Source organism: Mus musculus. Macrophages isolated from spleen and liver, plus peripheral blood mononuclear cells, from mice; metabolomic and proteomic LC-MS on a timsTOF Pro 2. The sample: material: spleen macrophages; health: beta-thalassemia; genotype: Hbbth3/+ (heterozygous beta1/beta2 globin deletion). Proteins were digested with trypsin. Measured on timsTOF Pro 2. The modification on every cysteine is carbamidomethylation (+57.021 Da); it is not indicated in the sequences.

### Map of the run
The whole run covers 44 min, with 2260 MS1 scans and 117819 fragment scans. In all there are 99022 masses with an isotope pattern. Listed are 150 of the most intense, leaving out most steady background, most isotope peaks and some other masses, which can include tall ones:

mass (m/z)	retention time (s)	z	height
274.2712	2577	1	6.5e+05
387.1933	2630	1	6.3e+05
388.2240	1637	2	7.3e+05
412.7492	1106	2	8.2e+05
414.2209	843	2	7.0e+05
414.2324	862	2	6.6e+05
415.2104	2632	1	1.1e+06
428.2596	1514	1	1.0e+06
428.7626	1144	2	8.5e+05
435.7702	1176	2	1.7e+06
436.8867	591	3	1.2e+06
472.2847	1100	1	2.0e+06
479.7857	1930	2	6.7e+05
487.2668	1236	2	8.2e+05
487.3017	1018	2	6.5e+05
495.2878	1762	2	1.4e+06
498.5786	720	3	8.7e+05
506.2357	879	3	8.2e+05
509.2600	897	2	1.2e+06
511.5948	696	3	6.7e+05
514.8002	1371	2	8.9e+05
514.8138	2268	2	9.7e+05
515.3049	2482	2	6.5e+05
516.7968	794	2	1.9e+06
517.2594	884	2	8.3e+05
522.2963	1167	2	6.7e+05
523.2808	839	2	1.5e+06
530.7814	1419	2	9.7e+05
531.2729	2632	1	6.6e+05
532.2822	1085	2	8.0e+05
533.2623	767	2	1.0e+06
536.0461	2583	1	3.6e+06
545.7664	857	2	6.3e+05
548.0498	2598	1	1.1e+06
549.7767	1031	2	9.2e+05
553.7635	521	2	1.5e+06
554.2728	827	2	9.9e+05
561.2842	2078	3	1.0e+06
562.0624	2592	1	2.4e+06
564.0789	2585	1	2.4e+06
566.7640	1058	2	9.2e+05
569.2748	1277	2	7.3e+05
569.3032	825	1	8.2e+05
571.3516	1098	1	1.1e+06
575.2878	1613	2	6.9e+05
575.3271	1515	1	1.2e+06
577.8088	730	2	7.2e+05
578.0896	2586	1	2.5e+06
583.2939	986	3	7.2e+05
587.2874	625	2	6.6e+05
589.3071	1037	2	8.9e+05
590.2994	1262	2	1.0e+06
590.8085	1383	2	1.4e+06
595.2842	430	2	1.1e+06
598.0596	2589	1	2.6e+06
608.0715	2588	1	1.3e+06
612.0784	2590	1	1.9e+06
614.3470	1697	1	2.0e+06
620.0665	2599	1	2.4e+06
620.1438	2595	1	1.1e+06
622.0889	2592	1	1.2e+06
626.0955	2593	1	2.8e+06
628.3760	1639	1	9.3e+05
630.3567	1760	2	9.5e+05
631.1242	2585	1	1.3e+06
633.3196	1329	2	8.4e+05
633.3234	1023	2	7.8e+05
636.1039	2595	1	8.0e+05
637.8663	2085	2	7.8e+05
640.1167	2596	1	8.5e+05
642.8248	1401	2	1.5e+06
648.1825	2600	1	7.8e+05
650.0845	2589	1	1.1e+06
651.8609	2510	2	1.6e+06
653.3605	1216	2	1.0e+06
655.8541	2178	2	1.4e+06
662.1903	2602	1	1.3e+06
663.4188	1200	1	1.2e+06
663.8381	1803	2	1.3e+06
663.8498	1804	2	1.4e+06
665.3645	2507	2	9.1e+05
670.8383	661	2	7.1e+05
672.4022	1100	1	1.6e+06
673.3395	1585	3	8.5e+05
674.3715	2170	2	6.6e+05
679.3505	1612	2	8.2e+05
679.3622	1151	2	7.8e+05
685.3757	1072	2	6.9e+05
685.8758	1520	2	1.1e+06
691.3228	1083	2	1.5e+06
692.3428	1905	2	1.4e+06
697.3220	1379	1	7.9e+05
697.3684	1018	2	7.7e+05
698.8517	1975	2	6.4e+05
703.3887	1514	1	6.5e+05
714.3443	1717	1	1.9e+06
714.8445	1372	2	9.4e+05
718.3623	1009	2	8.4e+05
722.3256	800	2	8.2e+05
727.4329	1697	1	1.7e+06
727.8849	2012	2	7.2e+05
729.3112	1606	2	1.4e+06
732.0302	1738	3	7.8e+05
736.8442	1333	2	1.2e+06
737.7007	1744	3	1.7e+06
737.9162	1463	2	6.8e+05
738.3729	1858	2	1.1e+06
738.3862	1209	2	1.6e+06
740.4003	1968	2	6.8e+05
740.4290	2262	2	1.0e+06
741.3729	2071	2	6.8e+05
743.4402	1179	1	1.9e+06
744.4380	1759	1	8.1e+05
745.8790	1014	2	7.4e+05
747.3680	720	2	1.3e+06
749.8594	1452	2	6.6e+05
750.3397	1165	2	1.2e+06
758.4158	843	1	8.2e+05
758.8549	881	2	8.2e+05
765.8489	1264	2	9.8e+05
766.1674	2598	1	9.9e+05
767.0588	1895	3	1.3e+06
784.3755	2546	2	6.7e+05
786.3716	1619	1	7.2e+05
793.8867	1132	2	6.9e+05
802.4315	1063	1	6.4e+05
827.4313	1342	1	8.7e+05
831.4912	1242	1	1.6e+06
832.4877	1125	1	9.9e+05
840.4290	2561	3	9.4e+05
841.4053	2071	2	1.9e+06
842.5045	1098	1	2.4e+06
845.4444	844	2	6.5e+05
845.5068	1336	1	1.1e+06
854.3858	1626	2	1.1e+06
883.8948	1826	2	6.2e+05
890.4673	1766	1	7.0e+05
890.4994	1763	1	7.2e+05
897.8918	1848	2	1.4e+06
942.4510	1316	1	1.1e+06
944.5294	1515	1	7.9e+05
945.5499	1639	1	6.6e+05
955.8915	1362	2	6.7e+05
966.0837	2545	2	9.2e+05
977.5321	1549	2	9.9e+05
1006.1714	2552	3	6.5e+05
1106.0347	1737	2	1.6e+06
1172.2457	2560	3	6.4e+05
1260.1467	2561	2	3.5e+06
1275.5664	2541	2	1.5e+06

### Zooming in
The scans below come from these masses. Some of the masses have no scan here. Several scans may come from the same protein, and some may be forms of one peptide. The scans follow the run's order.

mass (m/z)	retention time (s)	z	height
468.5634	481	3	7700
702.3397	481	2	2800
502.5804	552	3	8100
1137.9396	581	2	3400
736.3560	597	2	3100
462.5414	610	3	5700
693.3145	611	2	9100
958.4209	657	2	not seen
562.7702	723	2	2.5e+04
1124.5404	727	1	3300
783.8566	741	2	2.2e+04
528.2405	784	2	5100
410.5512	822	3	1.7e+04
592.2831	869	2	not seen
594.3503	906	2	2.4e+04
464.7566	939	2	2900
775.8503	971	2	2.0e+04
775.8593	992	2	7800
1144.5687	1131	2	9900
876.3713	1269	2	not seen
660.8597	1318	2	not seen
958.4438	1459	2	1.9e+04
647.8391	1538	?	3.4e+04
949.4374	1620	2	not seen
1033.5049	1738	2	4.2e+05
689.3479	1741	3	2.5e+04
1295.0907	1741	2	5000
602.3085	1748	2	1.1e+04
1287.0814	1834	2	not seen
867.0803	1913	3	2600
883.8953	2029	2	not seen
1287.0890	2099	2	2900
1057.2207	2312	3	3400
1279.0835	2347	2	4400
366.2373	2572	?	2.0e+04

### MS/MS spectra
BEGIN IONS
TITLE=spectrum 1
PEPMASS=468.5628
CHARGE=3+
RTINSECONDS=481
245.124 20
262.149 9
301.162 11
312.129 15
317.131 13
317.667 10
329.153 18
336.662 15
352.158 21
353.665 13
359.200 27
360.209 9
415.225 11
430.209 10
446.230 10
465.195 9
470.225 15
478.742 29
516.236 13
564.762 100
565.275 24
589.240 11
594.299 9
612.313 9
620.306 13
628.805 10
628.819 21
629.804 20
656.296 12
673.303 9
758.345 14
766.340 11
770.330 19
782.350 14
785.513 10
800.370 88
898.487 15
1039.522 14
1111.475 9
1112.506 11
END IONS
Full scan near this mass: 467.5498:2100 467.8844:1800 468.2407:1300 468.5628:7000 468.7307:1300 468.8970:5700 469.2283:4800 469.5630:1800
Match: FKGDRPPCSPSR (prob. 99%)
Source protein: Polypyrimidine tract-binding protein 3 (Ptbp3, Q8BHD7)
Peaks accounted for:
y2-NH3 245.124
y2 262.149
int(GDR) 329.153
y6++ 352.158
y3 359.200
b4-H2O 430.209
y4 446.230
y8-NH3++ 470.225
y8++ 478.742
y10++ 564.762
y5-NH3 589.240
y11-NH3++ 620.306
y11++ 628.805
y7-H2O 782.350
y7 800.370
y10-NH3 1111.475

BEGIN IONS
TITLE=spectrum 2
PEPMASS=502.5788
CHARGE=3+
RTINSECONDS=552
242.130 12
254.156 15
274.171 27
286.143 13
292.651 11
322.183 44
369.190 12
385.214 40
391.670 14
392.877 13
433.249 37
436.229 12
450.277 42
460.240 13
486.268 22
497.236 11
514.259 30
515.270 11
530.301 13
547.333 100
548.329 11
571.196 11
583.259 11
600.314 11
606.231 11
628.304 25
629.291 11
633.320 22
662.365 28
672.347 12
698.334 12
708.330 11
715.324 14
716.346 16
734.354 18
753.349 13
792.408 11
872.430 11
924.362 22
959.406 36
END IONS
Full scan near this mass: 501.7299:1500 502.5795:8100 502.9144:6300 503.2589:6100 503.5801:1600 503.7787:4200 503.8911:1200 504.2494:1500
Match: REVENSEDPKFR (prob. 99%)
Source protein: Vinculin (Vcl, Q64727)
Peaks accounted for:
y4++ 274.171
y2 322.183
b3 385.214
y3-NH3 433.249
y3 450.277
a4 486.268
b4-NH3 497.236
b4 514.259
y4-NH3 530.301
y4 547.333
b5 628.304
y5 662.365
b6 715.324
b8 959.406

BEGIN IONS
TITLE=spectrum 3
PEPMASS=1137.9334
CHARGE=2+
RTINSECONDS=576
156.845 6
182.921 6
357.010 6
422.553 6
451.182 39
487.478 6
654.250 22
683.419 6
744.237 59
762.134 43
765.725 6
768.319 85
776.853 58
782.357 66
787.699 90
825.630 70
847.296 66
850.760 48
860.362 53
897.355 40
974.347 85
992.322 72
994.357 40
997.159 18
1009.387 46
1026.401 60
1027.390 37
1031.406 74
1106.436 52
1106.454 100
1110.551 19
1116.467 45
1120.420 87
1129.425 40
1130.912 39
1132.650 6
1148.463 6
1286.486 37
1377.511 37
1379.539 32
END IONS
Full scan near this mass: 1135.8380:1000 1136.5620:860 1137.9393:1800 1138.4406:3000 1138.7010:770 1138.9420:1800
Match: QEEM(ox)NSQQEEEEM(ox)ETDTR (prob. 90%)
Source protein: Splicing factor 3B subunit 2 (Sf3b2, Q3UJB0)
Peaks accounted for:
y6 768.319
y7 897.355
b8-NH3 974.347
y16++ 1009.387
y8 1026.401
b9 1120.420
parent-NH3++ 1129.425

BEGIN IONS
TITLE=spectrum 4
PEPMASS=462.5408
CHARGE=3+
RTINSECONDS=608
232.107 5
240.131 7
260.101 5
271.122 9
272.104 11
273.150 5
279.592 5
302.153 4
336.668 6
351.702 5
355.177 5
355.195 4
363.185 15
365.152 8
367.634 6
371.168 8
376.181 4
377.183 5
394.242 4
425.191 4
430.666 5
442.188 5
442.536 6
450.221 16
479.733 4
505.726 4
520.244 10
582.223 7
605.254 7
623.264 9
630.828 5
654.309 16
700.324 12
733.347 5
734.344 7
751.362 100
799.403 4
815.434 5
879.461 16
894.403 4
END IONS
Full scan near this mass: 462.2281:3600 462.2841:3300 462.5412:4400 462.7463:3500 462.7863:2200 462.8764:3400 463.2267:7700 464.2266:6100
Match: SCVCKPGFSSEK (prob. 99%)
Source protein: Adhesion G protein-coupled receptor E5 (Adgre5, Q9Z0M6)
Peaks accounted for:
int(PGF) 302.153
y3 363.185
y7++ 376.181
y4 450.221
y9++ 520.244
int(PGFSSE) 605.254
y6 654.309
y7-H2O 733.347
y7-NH3 734.344
y7 751.362
y8 879.461

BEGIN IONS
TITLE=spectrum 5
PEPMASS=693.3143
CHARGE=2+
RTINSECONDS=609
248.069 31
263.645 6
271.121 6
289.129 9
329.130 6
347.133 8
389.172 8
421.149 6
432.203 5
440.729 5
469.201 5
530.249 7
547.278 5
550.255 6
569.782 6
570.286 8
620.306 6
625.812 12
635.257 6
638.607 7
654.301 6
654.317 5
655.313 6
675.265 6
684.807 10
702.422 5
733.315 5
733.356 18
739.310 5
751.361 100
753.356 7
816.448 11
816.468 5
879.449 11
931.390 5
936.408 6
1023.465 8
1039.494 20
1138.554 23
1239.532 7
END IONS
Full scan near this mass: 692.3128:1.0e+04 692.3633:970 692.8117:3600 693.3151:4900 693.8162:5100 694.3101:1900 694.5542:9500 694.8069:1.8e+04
Same neutral mass as scan 4, in a different charge state and at about the same time. The peaks in common include that scan's y6, y7 and y8.
Match: SCVCKPGFSSEK (prob. 99%)
Source protein: Adhesion G protein-coupled receptor E5 (Adgre5, Q9Z0M6)
Peaks accounted for:
b2 248.069
b3-H2O 329.130
b3 347.133
y4-H2O 432.203
y10++ 569.782
y10++ iso1 570.286
b5 635.257
y6 654.317
parent-NH3++ 684.807
y7-H2O 733.356
y7 751.361
y8 879.449
b8 936.408
y9 1039.494
y10 1138.554
b11 1239.532

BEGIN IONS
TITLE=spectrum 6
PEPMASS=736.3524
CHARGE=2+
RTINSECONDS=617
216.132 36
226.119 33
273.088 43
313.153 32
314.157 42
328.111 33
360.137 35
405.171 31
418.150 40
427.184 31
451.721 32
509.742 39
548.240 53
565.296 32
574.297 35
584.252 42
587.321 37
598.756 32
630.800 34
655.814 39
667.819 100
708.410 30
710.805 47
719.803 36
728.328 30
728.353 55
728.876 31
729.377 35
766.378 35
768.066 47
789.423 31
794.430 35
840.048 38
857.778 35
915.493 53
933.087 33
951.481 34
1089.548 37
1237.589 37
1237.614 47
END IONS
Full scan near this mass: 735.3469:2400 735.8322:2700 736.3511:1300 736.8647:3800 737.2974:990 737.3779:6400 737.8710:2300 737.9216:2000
Match: no peptide assigned

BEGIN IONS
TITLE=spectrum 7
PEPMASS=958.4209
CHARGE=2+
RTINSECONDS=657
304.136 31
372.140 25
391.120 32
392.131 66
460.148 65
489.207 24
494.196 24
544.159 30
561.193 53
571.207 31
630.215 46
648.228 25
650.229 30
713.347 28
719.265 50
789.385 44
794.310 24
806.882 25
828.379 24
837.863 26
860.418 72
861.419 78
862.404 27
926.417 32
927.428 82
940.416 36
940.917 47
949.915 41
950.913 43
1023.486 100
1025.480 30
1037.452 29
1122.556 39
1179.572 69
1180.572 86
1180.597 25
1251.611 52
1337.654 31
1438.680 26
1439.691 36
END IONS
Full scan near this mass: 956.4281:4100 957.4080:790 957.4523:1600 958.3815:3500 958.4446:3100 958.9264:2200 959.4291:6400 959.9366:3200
Match: (ac)-M(ox)NSSTSAGVYANGNDNKK (prob. 99%)
Source protein: Polypyrimidine tract-binding protein 3 (Ptbp3, Q8BHD7)
Peaks accounted for:
b3 391.120
b4-H2O 460.148
b5-H2O 561.193
b6-H2O 648.228
b7-H2O 719.265
y7 789.385
b8 794.310
y16++ 806.882
y8 860.418
y8 iso1 861.419
parent-NH3++ 949.915
y9 1023.486
y10 1122.556
y11 1179.572
y11 iso1 1180.572
y13 1337.654
y14 1438.680
y14 iso1 1439.691

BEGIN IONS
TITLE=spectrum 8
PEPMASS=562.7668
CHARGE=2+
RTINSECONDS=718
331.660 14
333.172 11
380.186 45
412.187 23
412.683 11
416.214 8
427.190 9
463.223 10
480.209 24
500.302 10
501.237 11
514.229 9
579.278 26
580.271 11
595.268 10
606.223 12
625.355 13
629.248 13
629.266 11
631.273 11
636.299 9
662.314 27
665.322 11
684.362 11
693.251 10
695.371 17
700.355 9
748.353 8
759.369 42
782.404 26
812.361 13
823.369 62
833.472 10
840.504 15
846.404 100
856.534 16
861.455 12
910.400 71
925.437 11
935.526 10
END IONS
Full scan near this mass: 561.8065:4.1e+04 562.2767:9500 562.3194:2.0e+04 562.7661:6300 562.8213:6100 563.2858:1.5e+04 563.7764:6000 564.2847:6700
Match: TISPM(ox)VM(ox)DAK (prob. 99%)
Source protein: Vinculin (Vcl, Q64727)
Peaks accounted for:
y3 333.172
y7-CH4SO++ 380.186
y7++ 412.187
y4-CH4SO 416.214
y4 480.209
y5 579.278
int(PM(ox)VM(ox)D) 606.223
y6-CH4SO 662.314
y7-CH4SO 759.369
y7 823.369
y8-CH4SO 846.404
y8 910.400

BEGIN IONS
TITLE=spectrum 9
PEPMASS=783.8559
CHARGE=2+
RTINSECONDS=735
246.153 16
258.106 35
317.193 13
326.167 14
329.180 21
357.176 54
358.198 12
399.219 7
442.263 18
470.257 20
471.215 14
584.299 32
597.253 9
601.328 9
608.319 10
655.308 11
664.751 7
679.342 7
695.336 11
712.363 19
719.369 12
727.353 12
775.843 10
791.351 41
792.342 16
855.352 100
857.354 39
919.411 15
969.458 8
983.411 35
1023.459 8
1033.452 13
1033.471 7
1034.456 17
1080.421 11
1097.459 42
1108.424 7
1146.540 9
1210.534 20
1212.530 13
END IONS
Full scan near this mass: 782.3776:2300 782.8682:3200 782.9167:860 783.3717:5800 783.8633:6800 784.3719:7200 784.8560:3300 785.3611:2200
Match: AGEVINQPM(diox)M(ox)MAAR (prob. 35%); or AGEVINQPM(diox)MM(ox)AAR (prob. 30%); or AGEVINQPMM(ox)M(diox)AAR (prob. 20%)
These differ only in where the modification sits.
Source protein: Vinculin (Vcl, Q64727)
Peaks accounted for (top candidate):
y2 246.153
b3 258.106
y3 317.193
a4 329.180
b4 357.176
a5 442.263
b5 470.257
b6 584.299
y10-NH3++ 597.253
y11++ 655.308
b7-NH3 695.336
b7 712.363
y7-CH4SO 791.351
y7 855.352
y8-CH4SO 919.411
y8 983.411
y9-CH4SO 1033.452
y9-NH3 1080.421
y9 1097.459
y10-CH4SO 1146.540
y10 1210.534

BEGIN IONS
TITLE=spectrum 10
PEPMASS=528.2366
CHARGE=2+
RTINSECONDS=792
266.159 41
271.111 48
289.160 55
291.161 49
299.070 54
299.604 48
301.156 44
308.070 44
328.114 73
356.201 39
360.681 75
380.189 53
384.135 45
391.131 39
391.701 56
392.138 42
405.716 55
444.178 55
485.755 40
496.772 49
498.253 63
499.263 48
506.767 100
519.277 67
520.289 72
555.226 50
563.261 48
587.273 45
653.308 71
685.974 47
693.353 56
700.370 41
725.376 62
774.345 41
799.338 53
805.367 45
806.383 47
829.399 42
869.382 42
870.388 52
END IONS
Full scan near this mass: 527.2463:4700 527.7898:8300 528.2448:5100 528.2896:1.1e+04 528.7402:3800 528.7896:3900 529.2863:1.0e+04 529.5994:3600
Match: WACM(ox)VTGSK (prob. 90%)
Source protein: Adhesion G protein-coupled receptor E5 (Adgre5, Q9Z0M6)
Peaks accounted for:
y3 291.161
y8 869.382

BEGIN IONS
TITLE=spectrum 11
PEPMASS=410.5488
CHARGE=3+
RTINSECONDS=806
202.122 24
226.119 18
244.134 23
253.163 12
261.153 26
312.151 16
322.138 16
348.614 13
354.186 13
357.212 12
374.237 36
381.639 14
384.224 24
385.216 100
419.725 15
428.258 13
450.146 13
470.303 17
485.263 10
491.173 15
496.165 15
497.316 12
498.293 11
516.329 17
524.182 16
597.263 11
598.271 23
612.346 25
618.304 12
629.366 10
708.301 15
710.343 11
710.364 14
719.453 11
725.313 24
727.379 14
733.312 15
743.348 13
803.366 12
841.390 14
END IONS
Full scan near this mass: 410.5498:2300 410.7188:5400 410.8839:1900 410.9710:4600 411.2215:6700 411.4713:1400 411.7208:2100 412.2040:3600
Match: IRDLNDEINK (prob. 99%)
Source protein: Pre-mRNA-splicing factor ISY1 homolog (Isy1, Q69ZQ2)
Peaks accounted for:
y2-NH3 244.134
b2-NH3 253.163
y2 261.153
y3-NH3 357.212
y3 374.237
b3 385.216
a4 470.303
b8++ 485.263
b4 498.293
b5 612.346
y5 618.304
b6-NH3 710.343
b6 727.379

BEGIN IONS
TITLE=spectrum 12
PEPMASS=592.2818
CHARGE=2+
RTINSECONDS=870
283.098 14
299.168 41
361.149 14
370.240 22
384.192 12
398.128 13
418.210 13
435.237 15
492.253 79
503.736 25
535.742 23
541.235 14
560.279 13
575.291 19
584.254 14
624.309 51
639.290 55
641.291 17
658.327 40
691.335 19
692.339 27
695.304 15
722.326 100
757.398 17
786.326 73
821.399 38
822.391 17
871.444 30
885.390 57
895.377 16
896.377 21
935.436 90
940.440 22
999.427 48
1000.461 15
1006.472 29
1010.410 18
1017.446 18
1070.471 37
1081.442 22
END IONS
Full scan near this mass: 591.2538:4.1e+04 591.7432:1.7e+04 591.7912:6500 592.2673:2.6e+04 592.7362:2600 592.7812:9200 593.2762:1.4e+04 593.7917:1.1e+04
Match: LANVM(ox)M(ox)GPYR (prob. 99%)
Source protein: Vinculin (Vcl, Q64727)
Peaks accounted for:
b3 299.168
y3-NH3 418.210
y3 435.237
y4 492.253
y9++ 535.742
parent-CH4SO++ 560.279
y5-CH4SO 575.291
y5 639.290
y6-CH4SO 722.326
y6 786.326
y7-CH4SO 821.399
y7 885.390
y8-CH4SO 935.436
y8 999.427
y9-CH4SO 1006.472
y9 1070.471

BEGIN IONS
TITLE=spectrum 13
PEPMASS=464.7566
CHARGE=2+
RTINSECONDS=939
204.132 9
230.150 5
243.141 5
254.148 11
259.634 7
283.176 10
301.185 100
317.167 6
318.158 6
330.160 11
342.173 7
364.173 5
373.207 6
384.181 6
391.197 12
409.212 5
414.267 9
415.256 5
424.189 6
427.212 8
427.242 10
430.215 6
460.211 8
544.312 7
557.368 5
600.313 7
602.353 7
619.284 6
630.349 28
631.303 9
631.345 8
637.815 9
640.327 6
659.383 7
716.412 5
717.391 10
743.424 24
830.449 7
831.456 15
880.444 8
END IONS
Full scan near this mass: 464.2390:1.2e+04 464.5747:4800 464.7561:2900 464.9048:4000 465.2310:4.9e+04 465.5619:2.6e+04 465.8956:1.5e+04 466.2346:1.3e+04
Match: GQLTDIPGK (prob. 99%)
Source protein: Lysophospholipid acyltransferase 5 (Lpcat3, Q91V01)
Peaks accounted for:
y2 204.132
y3-H2O 283.176
y3 301.185
y4 414.267
int(TDIP) 427.212
y8-H2O++ 427.242
y7 743.424

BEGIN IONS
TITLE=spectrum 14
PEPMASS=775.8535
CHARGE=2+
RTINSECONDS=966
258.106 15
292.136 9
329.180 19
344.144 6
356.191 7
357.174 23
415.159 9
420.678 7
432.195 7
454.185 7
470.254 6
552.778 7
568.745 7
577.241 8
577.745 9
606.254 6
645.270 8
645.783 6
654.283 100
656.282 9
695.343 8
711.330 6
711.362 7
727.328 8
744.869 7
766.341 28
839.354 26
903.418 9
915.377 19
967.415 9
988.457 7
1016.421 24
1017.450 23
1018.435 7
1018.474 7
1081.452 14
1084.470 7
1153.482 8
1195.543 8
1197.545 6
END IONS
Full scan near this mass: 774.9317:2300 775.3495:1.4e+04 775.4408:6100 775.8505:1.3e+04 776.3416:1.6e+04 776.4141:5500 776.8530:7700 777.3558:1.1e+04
Match: AGEVINQPM(ox)M(ox)MAAR (prob. 30%); or AGEVINQPM(ox)MM(ox)AAR (prob. 30%); or AGEVINQPMM(ox)M(ox)AAR (prob. 30%)
These differ only in where the modification sits.
Source protein: Vinculin (Vcl, Q64727)
Peaks accounted for (top candidate):
b3 258.106
a4 329.180
b4 357.174
b5 470.254
y7 839.354
y8 967.415
y9-CH4SO 1017.450
y9 1081.452

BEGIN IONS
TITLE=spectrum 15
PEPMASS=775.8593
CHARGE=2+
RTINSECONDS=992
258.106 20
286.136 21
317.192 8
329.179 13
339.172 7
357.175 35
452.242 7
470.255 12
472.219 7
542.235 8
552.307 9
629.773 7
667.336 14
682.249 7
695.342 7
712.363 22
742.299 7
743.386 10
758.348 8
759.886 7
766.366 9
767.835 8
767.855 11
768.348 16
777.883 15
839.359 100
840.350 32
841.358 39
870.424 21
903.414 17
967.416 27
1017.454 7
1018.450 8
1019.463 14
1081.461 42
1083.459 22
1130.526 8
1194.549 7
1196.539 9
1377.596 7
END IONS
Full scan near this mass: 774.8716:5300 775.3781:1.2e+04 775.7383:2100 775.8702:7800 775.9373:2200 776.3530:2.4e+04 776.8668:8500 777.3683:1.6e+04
Match: AGEVINQPM(ox)MM(ox)AAR (prob. 35%); or AGEVINQPMM(ox)M(ox)AAR (prob. 35%); or AGEVINQPM(ox)M(ox)MAAR (prob. 25%)
These differ only in where the modification sits.
Source protein: Vinculin (Vcl, Q64727)
Peaks accounted for (top candidate):
b3 258.106
y3 317.192
a4 329.179
b4-H2O 339.172
b4 357.175
b5-H2O 452.242
b5 470.255
b7-NH3 695.342
b7 712.363
y6 742.299
y7 839.359
y8-CH4SO 903.414
y8 967.416
y9-CH4SO 1017.454
y9-CH4SO iso1 1018.450
y9 1081.461
y10 1194.549

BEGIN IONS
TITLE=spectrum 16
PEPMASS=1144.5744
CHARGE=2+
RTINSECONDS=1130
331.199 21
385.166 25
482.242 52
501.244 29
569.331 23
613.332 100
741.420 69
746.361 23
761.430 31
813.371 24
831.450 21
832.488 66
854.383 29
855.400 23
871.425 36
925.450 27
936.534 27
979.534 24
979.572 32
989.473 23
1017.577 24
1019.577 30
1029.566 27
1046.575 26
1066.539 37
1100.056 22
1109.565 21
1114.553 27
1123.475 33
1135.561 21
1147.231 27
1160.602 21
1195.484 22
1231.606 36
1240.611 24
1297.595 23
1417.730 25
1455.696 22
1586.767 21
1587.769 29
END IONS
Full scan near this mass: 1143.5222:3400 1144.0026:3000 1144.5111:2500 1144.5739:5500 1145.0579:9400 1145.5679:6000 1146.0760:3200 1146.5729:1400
Match: ASQNVGTNVAWYQQKPGQSPK (prob. 90%)
Source protein: Immunoglobulin kappa variable 6-15 (Igkv6-15, A0A140T8M5)
Peaks accounted for:
y3 331.199
b5-H2O 482.242
y6 613.332
y7 741.420
b9 871.425
b10-NH3 925.450
y9-H2O 979.534
y20-H2O++ 1100.056
parent-H2O++ 1135.561
y10 1160.602
y12 1417.730

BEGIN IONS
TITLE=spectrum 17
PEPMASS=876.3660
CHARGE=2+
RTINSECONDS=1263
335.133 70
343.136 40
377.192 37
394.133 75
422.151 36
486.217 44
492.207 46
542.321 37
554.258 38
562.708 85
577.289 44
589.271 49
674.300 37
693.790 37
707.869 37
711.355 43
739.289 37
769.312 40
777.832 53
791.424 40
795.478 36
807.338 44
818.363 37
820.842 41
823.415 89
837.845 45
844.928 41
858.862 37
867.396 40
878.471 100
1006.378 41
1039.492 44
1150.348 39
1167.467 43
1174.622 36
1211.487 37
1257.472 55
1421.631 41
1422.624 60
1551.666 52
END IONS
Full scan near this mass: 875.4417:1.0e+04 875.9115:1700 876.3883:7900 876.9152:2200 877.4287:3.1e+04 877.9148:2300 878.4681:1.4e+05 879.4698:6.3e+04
Match: NSEGSYTCVCNLGYK (prob. 60%)
Source protein: Adhesion G protein-coupled receptor E5 (Adgre5, Q9Z0M6), if the peptide is right
Peaks accounted for:
y5-NH3 577.289
y11-NH3++ 674.300
b7 739.289
y12 1421.631
y12 iso1 1422.624

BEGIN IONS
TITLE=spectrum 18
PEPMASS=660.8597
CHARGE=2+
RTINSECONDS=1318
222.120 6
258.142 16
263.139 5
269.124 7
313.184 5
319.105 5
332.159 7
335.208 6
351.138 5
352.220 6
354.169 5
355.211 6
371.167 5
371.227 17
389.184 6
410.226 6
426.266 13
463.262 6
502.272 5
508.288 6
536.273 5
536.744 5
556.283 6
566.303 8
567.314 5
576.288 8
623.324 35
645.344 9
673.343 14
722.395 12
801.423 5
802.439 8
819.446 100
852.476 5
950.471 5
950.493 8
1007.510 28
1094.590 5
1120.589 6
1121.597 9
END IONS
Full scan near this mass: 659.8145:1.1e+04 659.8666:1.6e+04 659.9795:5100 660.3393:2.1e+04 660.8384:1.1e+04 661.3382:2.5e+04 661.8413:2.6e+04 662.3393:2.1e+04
Match: ISLGMPVGPNAHK (prob. 99%)
Source protein: Splicing factor 3B subunit 2 (Sf3b2, Q3UJB0)
Peaks accounted for:
int(GPN) 269.124
y3 355.211
b4 371.227
int(SLGM) 389.184
y8++ 410.226
b5 502.272
y5 566.303
y6 623.324
y7 722.395
y8 819.446
b9 852.476
y9 950.493
y10 1007.510
y11 1120.589

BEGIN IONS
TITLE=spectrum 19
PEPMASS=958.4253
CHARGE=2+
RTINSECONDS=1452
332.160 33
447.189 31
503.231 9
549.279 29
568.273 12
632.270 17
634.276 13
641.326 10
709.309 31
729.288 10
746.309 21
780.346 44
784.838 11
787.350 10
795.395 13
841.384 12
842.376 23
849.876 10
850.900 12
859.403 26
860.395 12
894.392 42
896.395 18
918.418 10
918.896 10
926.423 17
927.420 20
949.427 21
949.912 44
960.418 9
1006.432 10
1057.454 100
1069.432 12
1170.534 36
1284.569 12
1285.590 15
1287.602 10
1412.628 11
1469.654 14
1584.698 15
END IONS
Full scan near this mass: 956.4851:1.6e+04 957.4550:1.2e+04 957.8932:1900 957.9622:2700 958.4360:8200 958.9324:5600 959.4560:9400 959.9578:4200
Match: M(ox)ALDGQNIYNACCTLR (prob. 99%)
Source protein: Polypyrimidine tract-binding protein 3 (Ptbp3, Q8BHD7)
Peaks accounted for:
b3 332.160
b4 447.189
y4 549.279
b6-CH4SO 568.273
b6 632.270
y10-NH3++ 634.276
y5 709.309
b7-NH3 729.288
b7 746.309
y6 780.346
b8-CH4SO 795.395
b8-H2O 841.384
b8-NH3 842.376
b8 859.403
y7 894.392
parent-CH4SO++ 926.423
parent-H2O++ 949.427
parent-NH3++ 949.912
y8 1057.454
y9 1170.534
y10 1284.569
y11 1412.628
y12 1469.654
y13 1584.698

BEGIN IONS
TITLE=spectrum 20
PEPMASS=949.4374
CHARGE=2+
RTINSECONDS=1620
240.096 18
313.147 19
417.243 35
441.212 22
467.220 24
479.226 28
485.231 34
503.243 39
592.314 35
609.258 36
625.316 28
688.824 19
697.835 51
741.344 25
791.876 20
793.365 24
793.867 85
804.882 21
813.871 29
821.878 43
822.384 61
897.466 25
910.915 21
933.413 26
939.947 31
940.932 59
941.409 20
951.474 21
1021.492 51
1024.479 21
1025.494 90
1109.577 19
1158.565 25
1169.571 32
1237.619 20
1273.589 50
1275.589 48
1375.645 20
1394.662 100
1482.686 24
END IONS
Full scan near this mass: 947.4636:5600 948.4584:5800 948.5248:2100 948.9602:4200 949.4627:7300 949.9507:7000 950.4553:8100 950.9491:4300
Match: no confident match

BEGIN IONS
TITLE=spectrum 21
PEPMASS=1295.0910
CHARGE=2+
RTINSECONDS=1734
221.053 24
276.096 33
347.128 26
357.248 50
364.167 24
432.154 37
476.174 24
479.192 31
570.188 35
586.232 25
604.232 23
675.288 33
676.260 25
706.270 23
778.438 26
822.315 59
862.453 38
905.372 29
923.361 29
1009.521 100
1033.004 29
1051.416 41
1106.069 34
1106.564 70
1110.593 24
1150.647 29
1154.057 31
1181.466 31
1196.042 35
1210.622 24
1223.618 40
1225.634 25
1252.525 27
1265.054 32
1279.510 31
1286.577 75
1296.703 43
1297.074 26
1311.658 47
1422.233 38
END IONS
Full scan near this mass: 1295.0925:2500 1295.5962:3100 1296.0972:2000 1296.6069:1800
Match: AQM(ox)QEAM(ox)TQEVSDVFSDTTTPIK (prob. 90%)
Source protein: Vinculin (Vcl, Q64727)
Peaks accounted for:
y3 357.248
b5-H2O 586.232
b5 604.232
b6 675.288
b7 822.315
y8 862.453
b8 923.361
y9 1009.521
b9 1051.416
y11 1223.618
parent-NH3++ 1286.577

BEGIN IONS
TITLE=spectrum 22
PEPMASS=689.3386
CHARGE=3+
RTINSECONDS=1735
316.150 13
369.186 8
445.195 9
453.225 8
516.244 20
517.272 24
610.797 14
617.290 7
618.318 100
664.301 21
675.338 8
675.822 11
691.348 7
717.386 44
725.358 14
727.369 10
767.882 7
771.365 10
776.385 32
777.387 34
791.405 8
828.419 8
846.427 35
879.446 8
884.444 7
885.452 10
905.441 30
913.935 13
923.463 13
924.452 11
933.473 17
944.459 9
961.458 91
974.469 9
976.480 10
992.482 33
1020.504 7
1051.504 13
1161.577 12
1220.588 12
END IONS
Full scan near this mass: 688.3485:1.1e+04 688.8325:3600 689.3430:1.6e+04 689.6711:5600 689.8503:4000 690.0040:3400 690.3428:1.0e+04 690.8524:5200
Match: SNPVHEIQSLDEVTNLDR (prob. 99%)
Source protein: Endoplasmic reticulum resident protein 44 (Erp44, Q9D1Q6)
Peaks accounted for:
int(SLD) 316.150
int(SLDE) 445.195
b8++ 453.225
y4 517.272
b11++ 610.797
y5 618.318
b6 664.301
y6 717.386
b7 777.387
y7-H2O 828.419
y7 846.427
y15++ 884.444
b8 905.441
y16-NH3++ 924.452
y8 961.458
b9-H2O 974.469
b9 992.482
y10 1161.577
b11 1220.588

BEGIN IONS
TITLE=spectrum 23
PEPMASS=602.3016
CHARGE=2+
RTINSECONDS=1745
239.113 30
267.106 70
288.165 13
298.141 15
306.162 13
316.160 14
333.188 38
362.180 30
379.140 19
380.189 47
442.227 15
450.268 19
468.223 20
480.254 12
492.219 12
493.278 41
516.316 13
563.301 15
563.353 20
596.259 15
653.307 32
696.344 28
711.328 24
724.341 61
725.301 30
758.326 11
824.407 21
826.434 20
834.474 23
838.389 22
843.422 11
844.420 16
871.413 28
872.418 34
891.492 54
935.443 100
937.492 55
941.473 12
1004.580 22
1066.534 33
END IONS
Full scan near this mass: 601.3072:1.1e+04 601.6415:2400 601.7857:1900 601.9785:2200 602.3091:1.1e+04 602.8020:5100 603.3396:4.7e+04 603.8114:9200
Match: HELICAFWK (prob. 99%)
Source protein: Adhesion G protein-coupled receptor E5 (Adgre5, Q9Z0M6)
Peaks accounted for:
a2 239.113
b2 267.106
y2-NH3 316.160
y2 333.188
b3-H2O 362.180
int(CAF) 379.140
b3 380.189
y3 480.254
b4 493.278
b5 653.307
a6 696.344
y5 711.328
b6 724.341
y6 824.407
b7 871.413
y7 937.492
y8 1066.534

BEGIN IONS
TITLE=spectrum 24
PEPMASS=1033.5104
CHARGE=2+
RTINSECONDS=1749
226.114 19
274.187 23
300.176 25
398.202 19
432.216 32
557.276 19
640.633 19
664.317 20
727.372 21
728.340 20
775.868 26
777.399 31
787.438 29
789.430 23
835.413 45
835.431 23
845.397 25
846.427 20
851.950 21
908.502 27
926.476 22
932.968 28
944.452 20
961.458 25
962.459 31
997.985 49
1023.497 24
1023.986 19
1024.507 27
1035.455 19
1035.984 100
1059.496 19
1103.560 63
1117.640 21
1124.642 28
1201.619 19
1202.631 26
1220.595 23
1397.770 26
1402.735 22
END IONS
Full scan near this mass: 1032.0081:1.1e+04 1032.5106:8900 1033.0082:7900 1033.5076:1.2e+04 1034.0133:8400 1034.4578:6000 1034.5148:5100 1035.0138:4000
The same neutral mass as scan 22, at another charge and at about the same time. Shared peaks include scan 22's b6, b7, b11, y7 and y8.
Match: SNPVHEIQSLDEVTNLDR (prob. 90%)
Source protein: Endoplasmic reticulum resident protein 44 (Erp44, Q9D1Q6)
Peaks accounted for:
b4 398.202
b6 664.317
b7 777.399
y7 846.427
y16++ 932.968
y8 961.458
parent-H2O++ 1024.507
b11 1220.595
y12 1402.735

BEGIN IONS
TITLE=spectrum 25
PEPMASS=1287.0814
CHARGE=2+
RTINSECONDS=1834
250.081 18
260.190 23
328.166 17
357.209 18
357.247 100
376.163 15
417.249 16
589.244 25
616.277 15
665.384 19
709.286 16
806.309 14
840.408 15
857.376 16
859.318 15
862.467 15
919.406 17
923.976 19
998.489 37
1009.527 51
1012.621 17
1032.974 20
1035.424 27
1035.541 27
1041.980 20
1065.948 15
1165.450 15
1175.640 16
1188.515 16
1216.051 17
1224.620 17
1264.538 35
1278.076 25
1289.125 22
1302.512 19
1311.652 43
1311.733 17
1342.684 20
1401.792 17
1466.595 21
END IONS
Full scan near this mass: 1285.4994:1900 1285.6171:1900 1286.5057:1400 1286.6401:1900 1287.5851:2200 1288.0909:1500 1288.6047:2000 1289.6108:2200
Match: AQMQEAM(ox)TQEVSDVFSDTTTPIK (prob. 35%); or AQM(ox)QEAMTQEVSDVFSDTTTPIK (prob. 20%)
These differ only in where the modification sits.
Source protein: Vinculin (Vcl, Q64727), if the peptide is right
Peaks accounted for (top candidate):
y3 357.247
b7 806.309
y8 862.467
y9 1009.527
b9 1035.424
parent-H2O++ 1278.076

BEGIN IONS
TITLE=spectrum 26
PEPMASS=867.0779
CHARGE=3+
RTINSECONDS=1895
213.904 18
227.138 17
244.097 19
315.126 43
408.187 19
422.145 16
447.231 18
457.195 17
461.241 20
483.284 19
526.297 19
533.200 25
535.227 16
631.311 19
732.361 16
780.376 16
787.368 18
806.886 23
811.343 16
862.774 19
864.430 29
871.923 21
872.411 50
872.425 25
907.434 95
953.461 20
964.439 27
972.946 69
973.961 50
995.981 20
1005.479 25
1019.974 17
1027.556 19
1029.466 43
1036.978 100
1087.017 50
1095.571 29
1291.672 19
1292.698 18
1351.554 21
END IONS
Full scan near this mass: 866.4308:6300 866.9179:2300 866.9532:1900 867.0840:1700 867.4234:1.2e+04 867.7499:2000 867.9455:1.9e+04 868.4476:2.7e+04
Match: ENALVQMADASQAQLAM(ox)NHLSGQR (prob. 90%)
Source protein: Polypyrimidine tract-binding protein 3 (Ptbp3, Q8BHD7)
Peaks accounted for:
b2 244.097
b3 315.126
y4 447.231
y16++ 871.923
y16++ iso1 872.425
y17++ 907.434
y18-NH3++ 964.439
y18++ 972.946
y19++ 1036.978

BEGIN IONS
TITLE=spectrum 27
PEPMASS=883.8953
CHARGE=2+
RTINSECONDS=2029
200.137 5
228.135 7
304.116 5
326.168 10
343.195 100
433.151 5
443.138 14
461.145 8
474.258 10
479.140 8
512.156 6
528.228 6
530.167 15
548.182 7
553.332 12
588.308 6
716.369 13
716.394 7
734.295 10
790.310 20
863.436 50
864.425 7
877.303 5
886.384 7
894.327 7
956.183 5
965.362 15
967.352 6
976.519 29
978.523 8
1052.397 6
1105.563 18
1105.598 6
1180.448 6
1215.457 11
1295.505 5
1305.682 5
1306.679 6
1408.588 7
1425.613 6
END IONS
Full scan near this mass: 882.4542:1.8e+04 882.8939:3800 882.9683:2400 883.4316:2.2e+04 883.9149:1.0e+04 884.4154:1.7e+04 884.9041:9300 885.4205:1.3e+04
Match: DDTESLEIFQNEVAR at M+1 (prob. 70%)
Source protein: Endoplasmic reticulum resident protein 44 (Erp44, Q9D1Q6), if the peptide is right
Peaks accounted for:
a3 304.116
b4-H2O 443.138
b5-H2O 530.167
b5 548.182
y5 588.308
y6 716.369
b7 790.310
y7 863.436
y8 976.519
y9 1105.563
y11 1305.682
y11 iso1 1306.679

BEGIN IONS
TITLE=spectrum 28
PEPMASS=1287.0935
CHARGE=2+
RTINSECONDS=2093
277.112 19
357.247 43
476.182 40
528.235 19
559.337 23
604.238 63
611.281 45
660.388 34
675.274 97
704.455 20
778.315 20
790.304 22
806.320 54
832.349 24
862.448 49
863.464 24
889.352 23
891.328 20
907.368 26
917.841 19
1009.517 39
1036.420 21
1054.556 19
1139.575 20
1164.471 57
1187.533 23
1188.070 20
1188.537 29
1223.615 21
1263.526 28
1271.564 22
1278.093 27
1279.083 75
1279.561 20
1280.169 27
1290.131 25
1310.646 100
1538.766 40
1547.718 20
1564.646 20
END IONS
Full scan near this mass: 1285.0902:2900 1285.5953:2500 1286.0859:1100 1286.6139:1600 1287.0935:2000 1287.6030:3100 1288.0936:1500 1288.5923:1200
Compared with scan 21, the neutral mass is about 15.99 Da lighter. Shared peaks include that scan's b5, b6, y3, y8, y9 and y11. Moved by the same mass: that scan's b7 to 806.320, b8 to 907.368.
Match: AQM(ox)QEAMTQEVSDVFSDTTTPIK (prob. 99%)
Source protein: Vinculin (Vcl, Q64727)
Peaks accounted for:
y3 357.247
int(M(ox)QEA) 476.182
y5 559.337
b5 604.238
b6-CH4SO 611.281
y6 660.388
b6 675.274
a7 778.315
b7 806.320
y8 862.448
b8-H2O 889.352
b8 907.368
y9 1009.517
b10 1164.471
y21++ 1187.533
y11 1223.615
b11 1263.526
parent-H2O++ 1278.093
y12 1310.646
y14 1538.766
b14 1564.646

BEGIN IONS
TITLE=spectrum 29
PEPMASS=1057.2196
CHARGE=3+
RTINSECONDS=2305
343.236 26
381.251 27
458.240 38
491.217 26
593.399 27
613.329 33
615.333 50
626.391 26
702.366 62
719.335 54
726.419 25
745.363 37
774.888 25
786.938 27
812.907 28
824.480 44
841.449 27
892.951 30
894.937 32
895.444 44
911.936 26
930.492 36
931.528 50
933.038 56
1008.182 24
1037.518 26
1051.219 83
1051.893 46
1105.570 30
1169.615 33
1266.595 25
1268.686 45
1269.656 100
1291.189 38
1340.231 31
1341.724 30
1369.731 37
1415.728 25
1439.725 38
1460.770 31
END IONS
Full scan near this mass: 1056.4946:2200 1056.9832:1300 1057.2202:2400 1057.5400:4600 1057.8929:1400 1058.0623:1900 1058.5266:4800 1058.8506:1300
Match: no confident match

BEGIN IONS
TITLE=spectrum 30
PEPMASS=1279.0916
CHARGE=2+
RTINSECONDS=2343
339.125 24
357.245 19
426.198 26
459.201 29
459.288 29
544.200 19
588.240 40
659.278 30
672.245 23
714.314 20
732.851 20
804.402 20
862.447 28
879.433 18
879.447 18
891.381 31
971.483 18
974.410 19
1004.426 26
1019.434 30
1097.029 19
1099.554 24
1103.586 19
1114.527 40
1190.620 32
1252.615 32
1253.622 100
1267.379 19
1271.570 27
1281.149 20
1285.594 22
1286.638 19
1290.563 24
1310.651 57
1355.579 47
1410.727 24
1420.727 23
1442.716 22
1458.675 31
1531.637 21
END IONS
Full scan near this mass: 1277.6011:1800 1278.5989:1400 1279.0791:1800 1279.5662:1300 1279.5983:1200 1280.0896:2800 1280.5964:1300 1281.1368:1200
Relative to scan 28, the neutral mass is about 16.00 Da lighter. Recurring here: scan 28's y3, y8 and y12. Moved by the same mass: scan 28's b5 to 588.240, b6 to 659.278, b8 to 891.381.
Match: AQMQEAMTQEVSDVFSDTTTPIK (prob. 90%)
Source protein: Vinculin (Vcl, Q64727)
Peaks accounted for:
y3 357.245
b4 459.201
b5 588.240
b6 659.278
y8 862.447
b8 891.381
b9 1019.434
y12 1310.651
b14-NH3 1531.637

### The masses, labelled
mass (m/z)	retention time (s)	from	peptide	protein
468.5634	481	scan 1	FKGDRPPCSPSR	Ptbp3
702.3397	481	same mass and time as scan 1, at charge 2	FKGDRPPCSPSR	Ptbp3
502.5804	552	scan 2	REVENSEDPKFR	Vcl
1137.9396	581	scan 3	QEEM(ox)NSQQEEEEM(ox)ETDTR	Sf3b2
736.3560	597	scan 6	unassigned	-
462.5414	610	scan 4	SCVCKPGFSSEK	Adgre5
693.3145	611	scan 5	SCVCKPGFSSEK	Adgre5
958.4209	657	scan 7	(ac)-M(ox)NSSTSAGVYANGNDNKK	Ptbp3
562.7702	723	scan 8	TISPM(ox)VM(ox)DAK	Vcl
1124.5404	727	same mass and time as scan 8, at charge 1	TISPM(ox)VM(ox)DAK	Vcl
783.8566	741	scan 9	AGEVINQPM(diox)M(ox)MAAR (site uncertain)	Vcl
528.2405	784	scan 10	WACM(ox)VTGSK	Adgre5
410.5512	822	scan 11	IRDLNDEINK	Isy1
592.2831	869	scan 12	LANVM(ox)M(ox)GPYR	Vcl
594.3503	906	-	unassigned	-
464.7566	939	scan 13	GQLTDIPGK	Lpcat3
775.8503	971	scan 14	AGEVINQPM(ox)M(ox)MAAR (site uncertain)	Vcl
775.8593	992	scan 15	AGEVINQPM(ox)MM(ox)AAR (site uncertain)	Vcl
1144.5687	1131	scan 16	ASQNVGTNVAWYQQKPGQSPK	Igkv6-15
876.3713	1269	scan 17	NSEGSYTCVCNLGYK (uncertain)	Adgre5, if the peptide is right
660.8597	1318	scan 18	ISLGMPVGPNAHK	Sf3b2
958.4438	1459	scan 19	M(ox)ALDGQNIYNACCTLR	Ptbp3
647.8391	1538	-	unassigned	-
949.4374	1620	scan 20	unassigned	-
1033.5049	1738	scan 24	SNPVHEIQSLDEVTNLDR	Erp44
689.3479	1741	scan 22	SNPVHEIQSLDEVTNLDR	Erp44
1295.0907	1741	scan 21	AQM(ox)QEAM(ox)TQEVSDVFSDTTTPIK	Vcl
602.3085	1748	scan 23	HELICAFWK	Adgre5
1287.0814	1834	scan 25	AQMQEAM(ox)TQEVSDVFSDTTTPIK (only a guess)	Vcl, if the peptide is right
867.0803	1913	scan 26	ENALVQMADASQAQLAM(ox)NHLSGQR	Ptbp3
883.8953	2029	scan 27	DDTESLEIFQNEVAR at M+1 (uncertain)	Erp44, if the peptide is right
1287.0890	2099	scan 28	AQM(ox)QEAMTQEVSDVFSDTTTPIK	Vcl
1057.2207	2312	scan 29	unassigned	-
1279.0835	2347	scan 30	AQMQEAMTQEVSDVFSDTTTPIK	Vcl
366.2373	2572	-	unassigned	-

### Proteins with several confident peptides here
- Scans 1, 7, 19 and 26: 4 peptides of Polypyrimidine tract-binding protein 3 (Ptbp3, Q8BHD7). These scans cover residues 1-30, 208-223 and 367-390 of its 523 residues.
- Scans 2, 8, 9, 12, 14, 15, 21, 28 and 30: 5 peptides of Vinculin (Vcl, Q64727). These scans cover residues 529-538, 585-607, 769-780, 793-802 and 890-903 of its 1066 residues. Scan 25 may belong here too.
- Scans 3 and 18: 2 peptides of Splicing factor 3B subunit 2 (Sf3b2, Q3UJB0). These scans cover residues 267-284 and 598-610 of its 878 residues.
- Scans 4, 5, 10 and 23: 3 peptides of Adhesion G protein-coupled receptor E5 (Adgre5, Q9Z0M6). These scans cover residues 46-57, 478-486 and 784-792 of its 818 residues. Scan 17 may belong here too.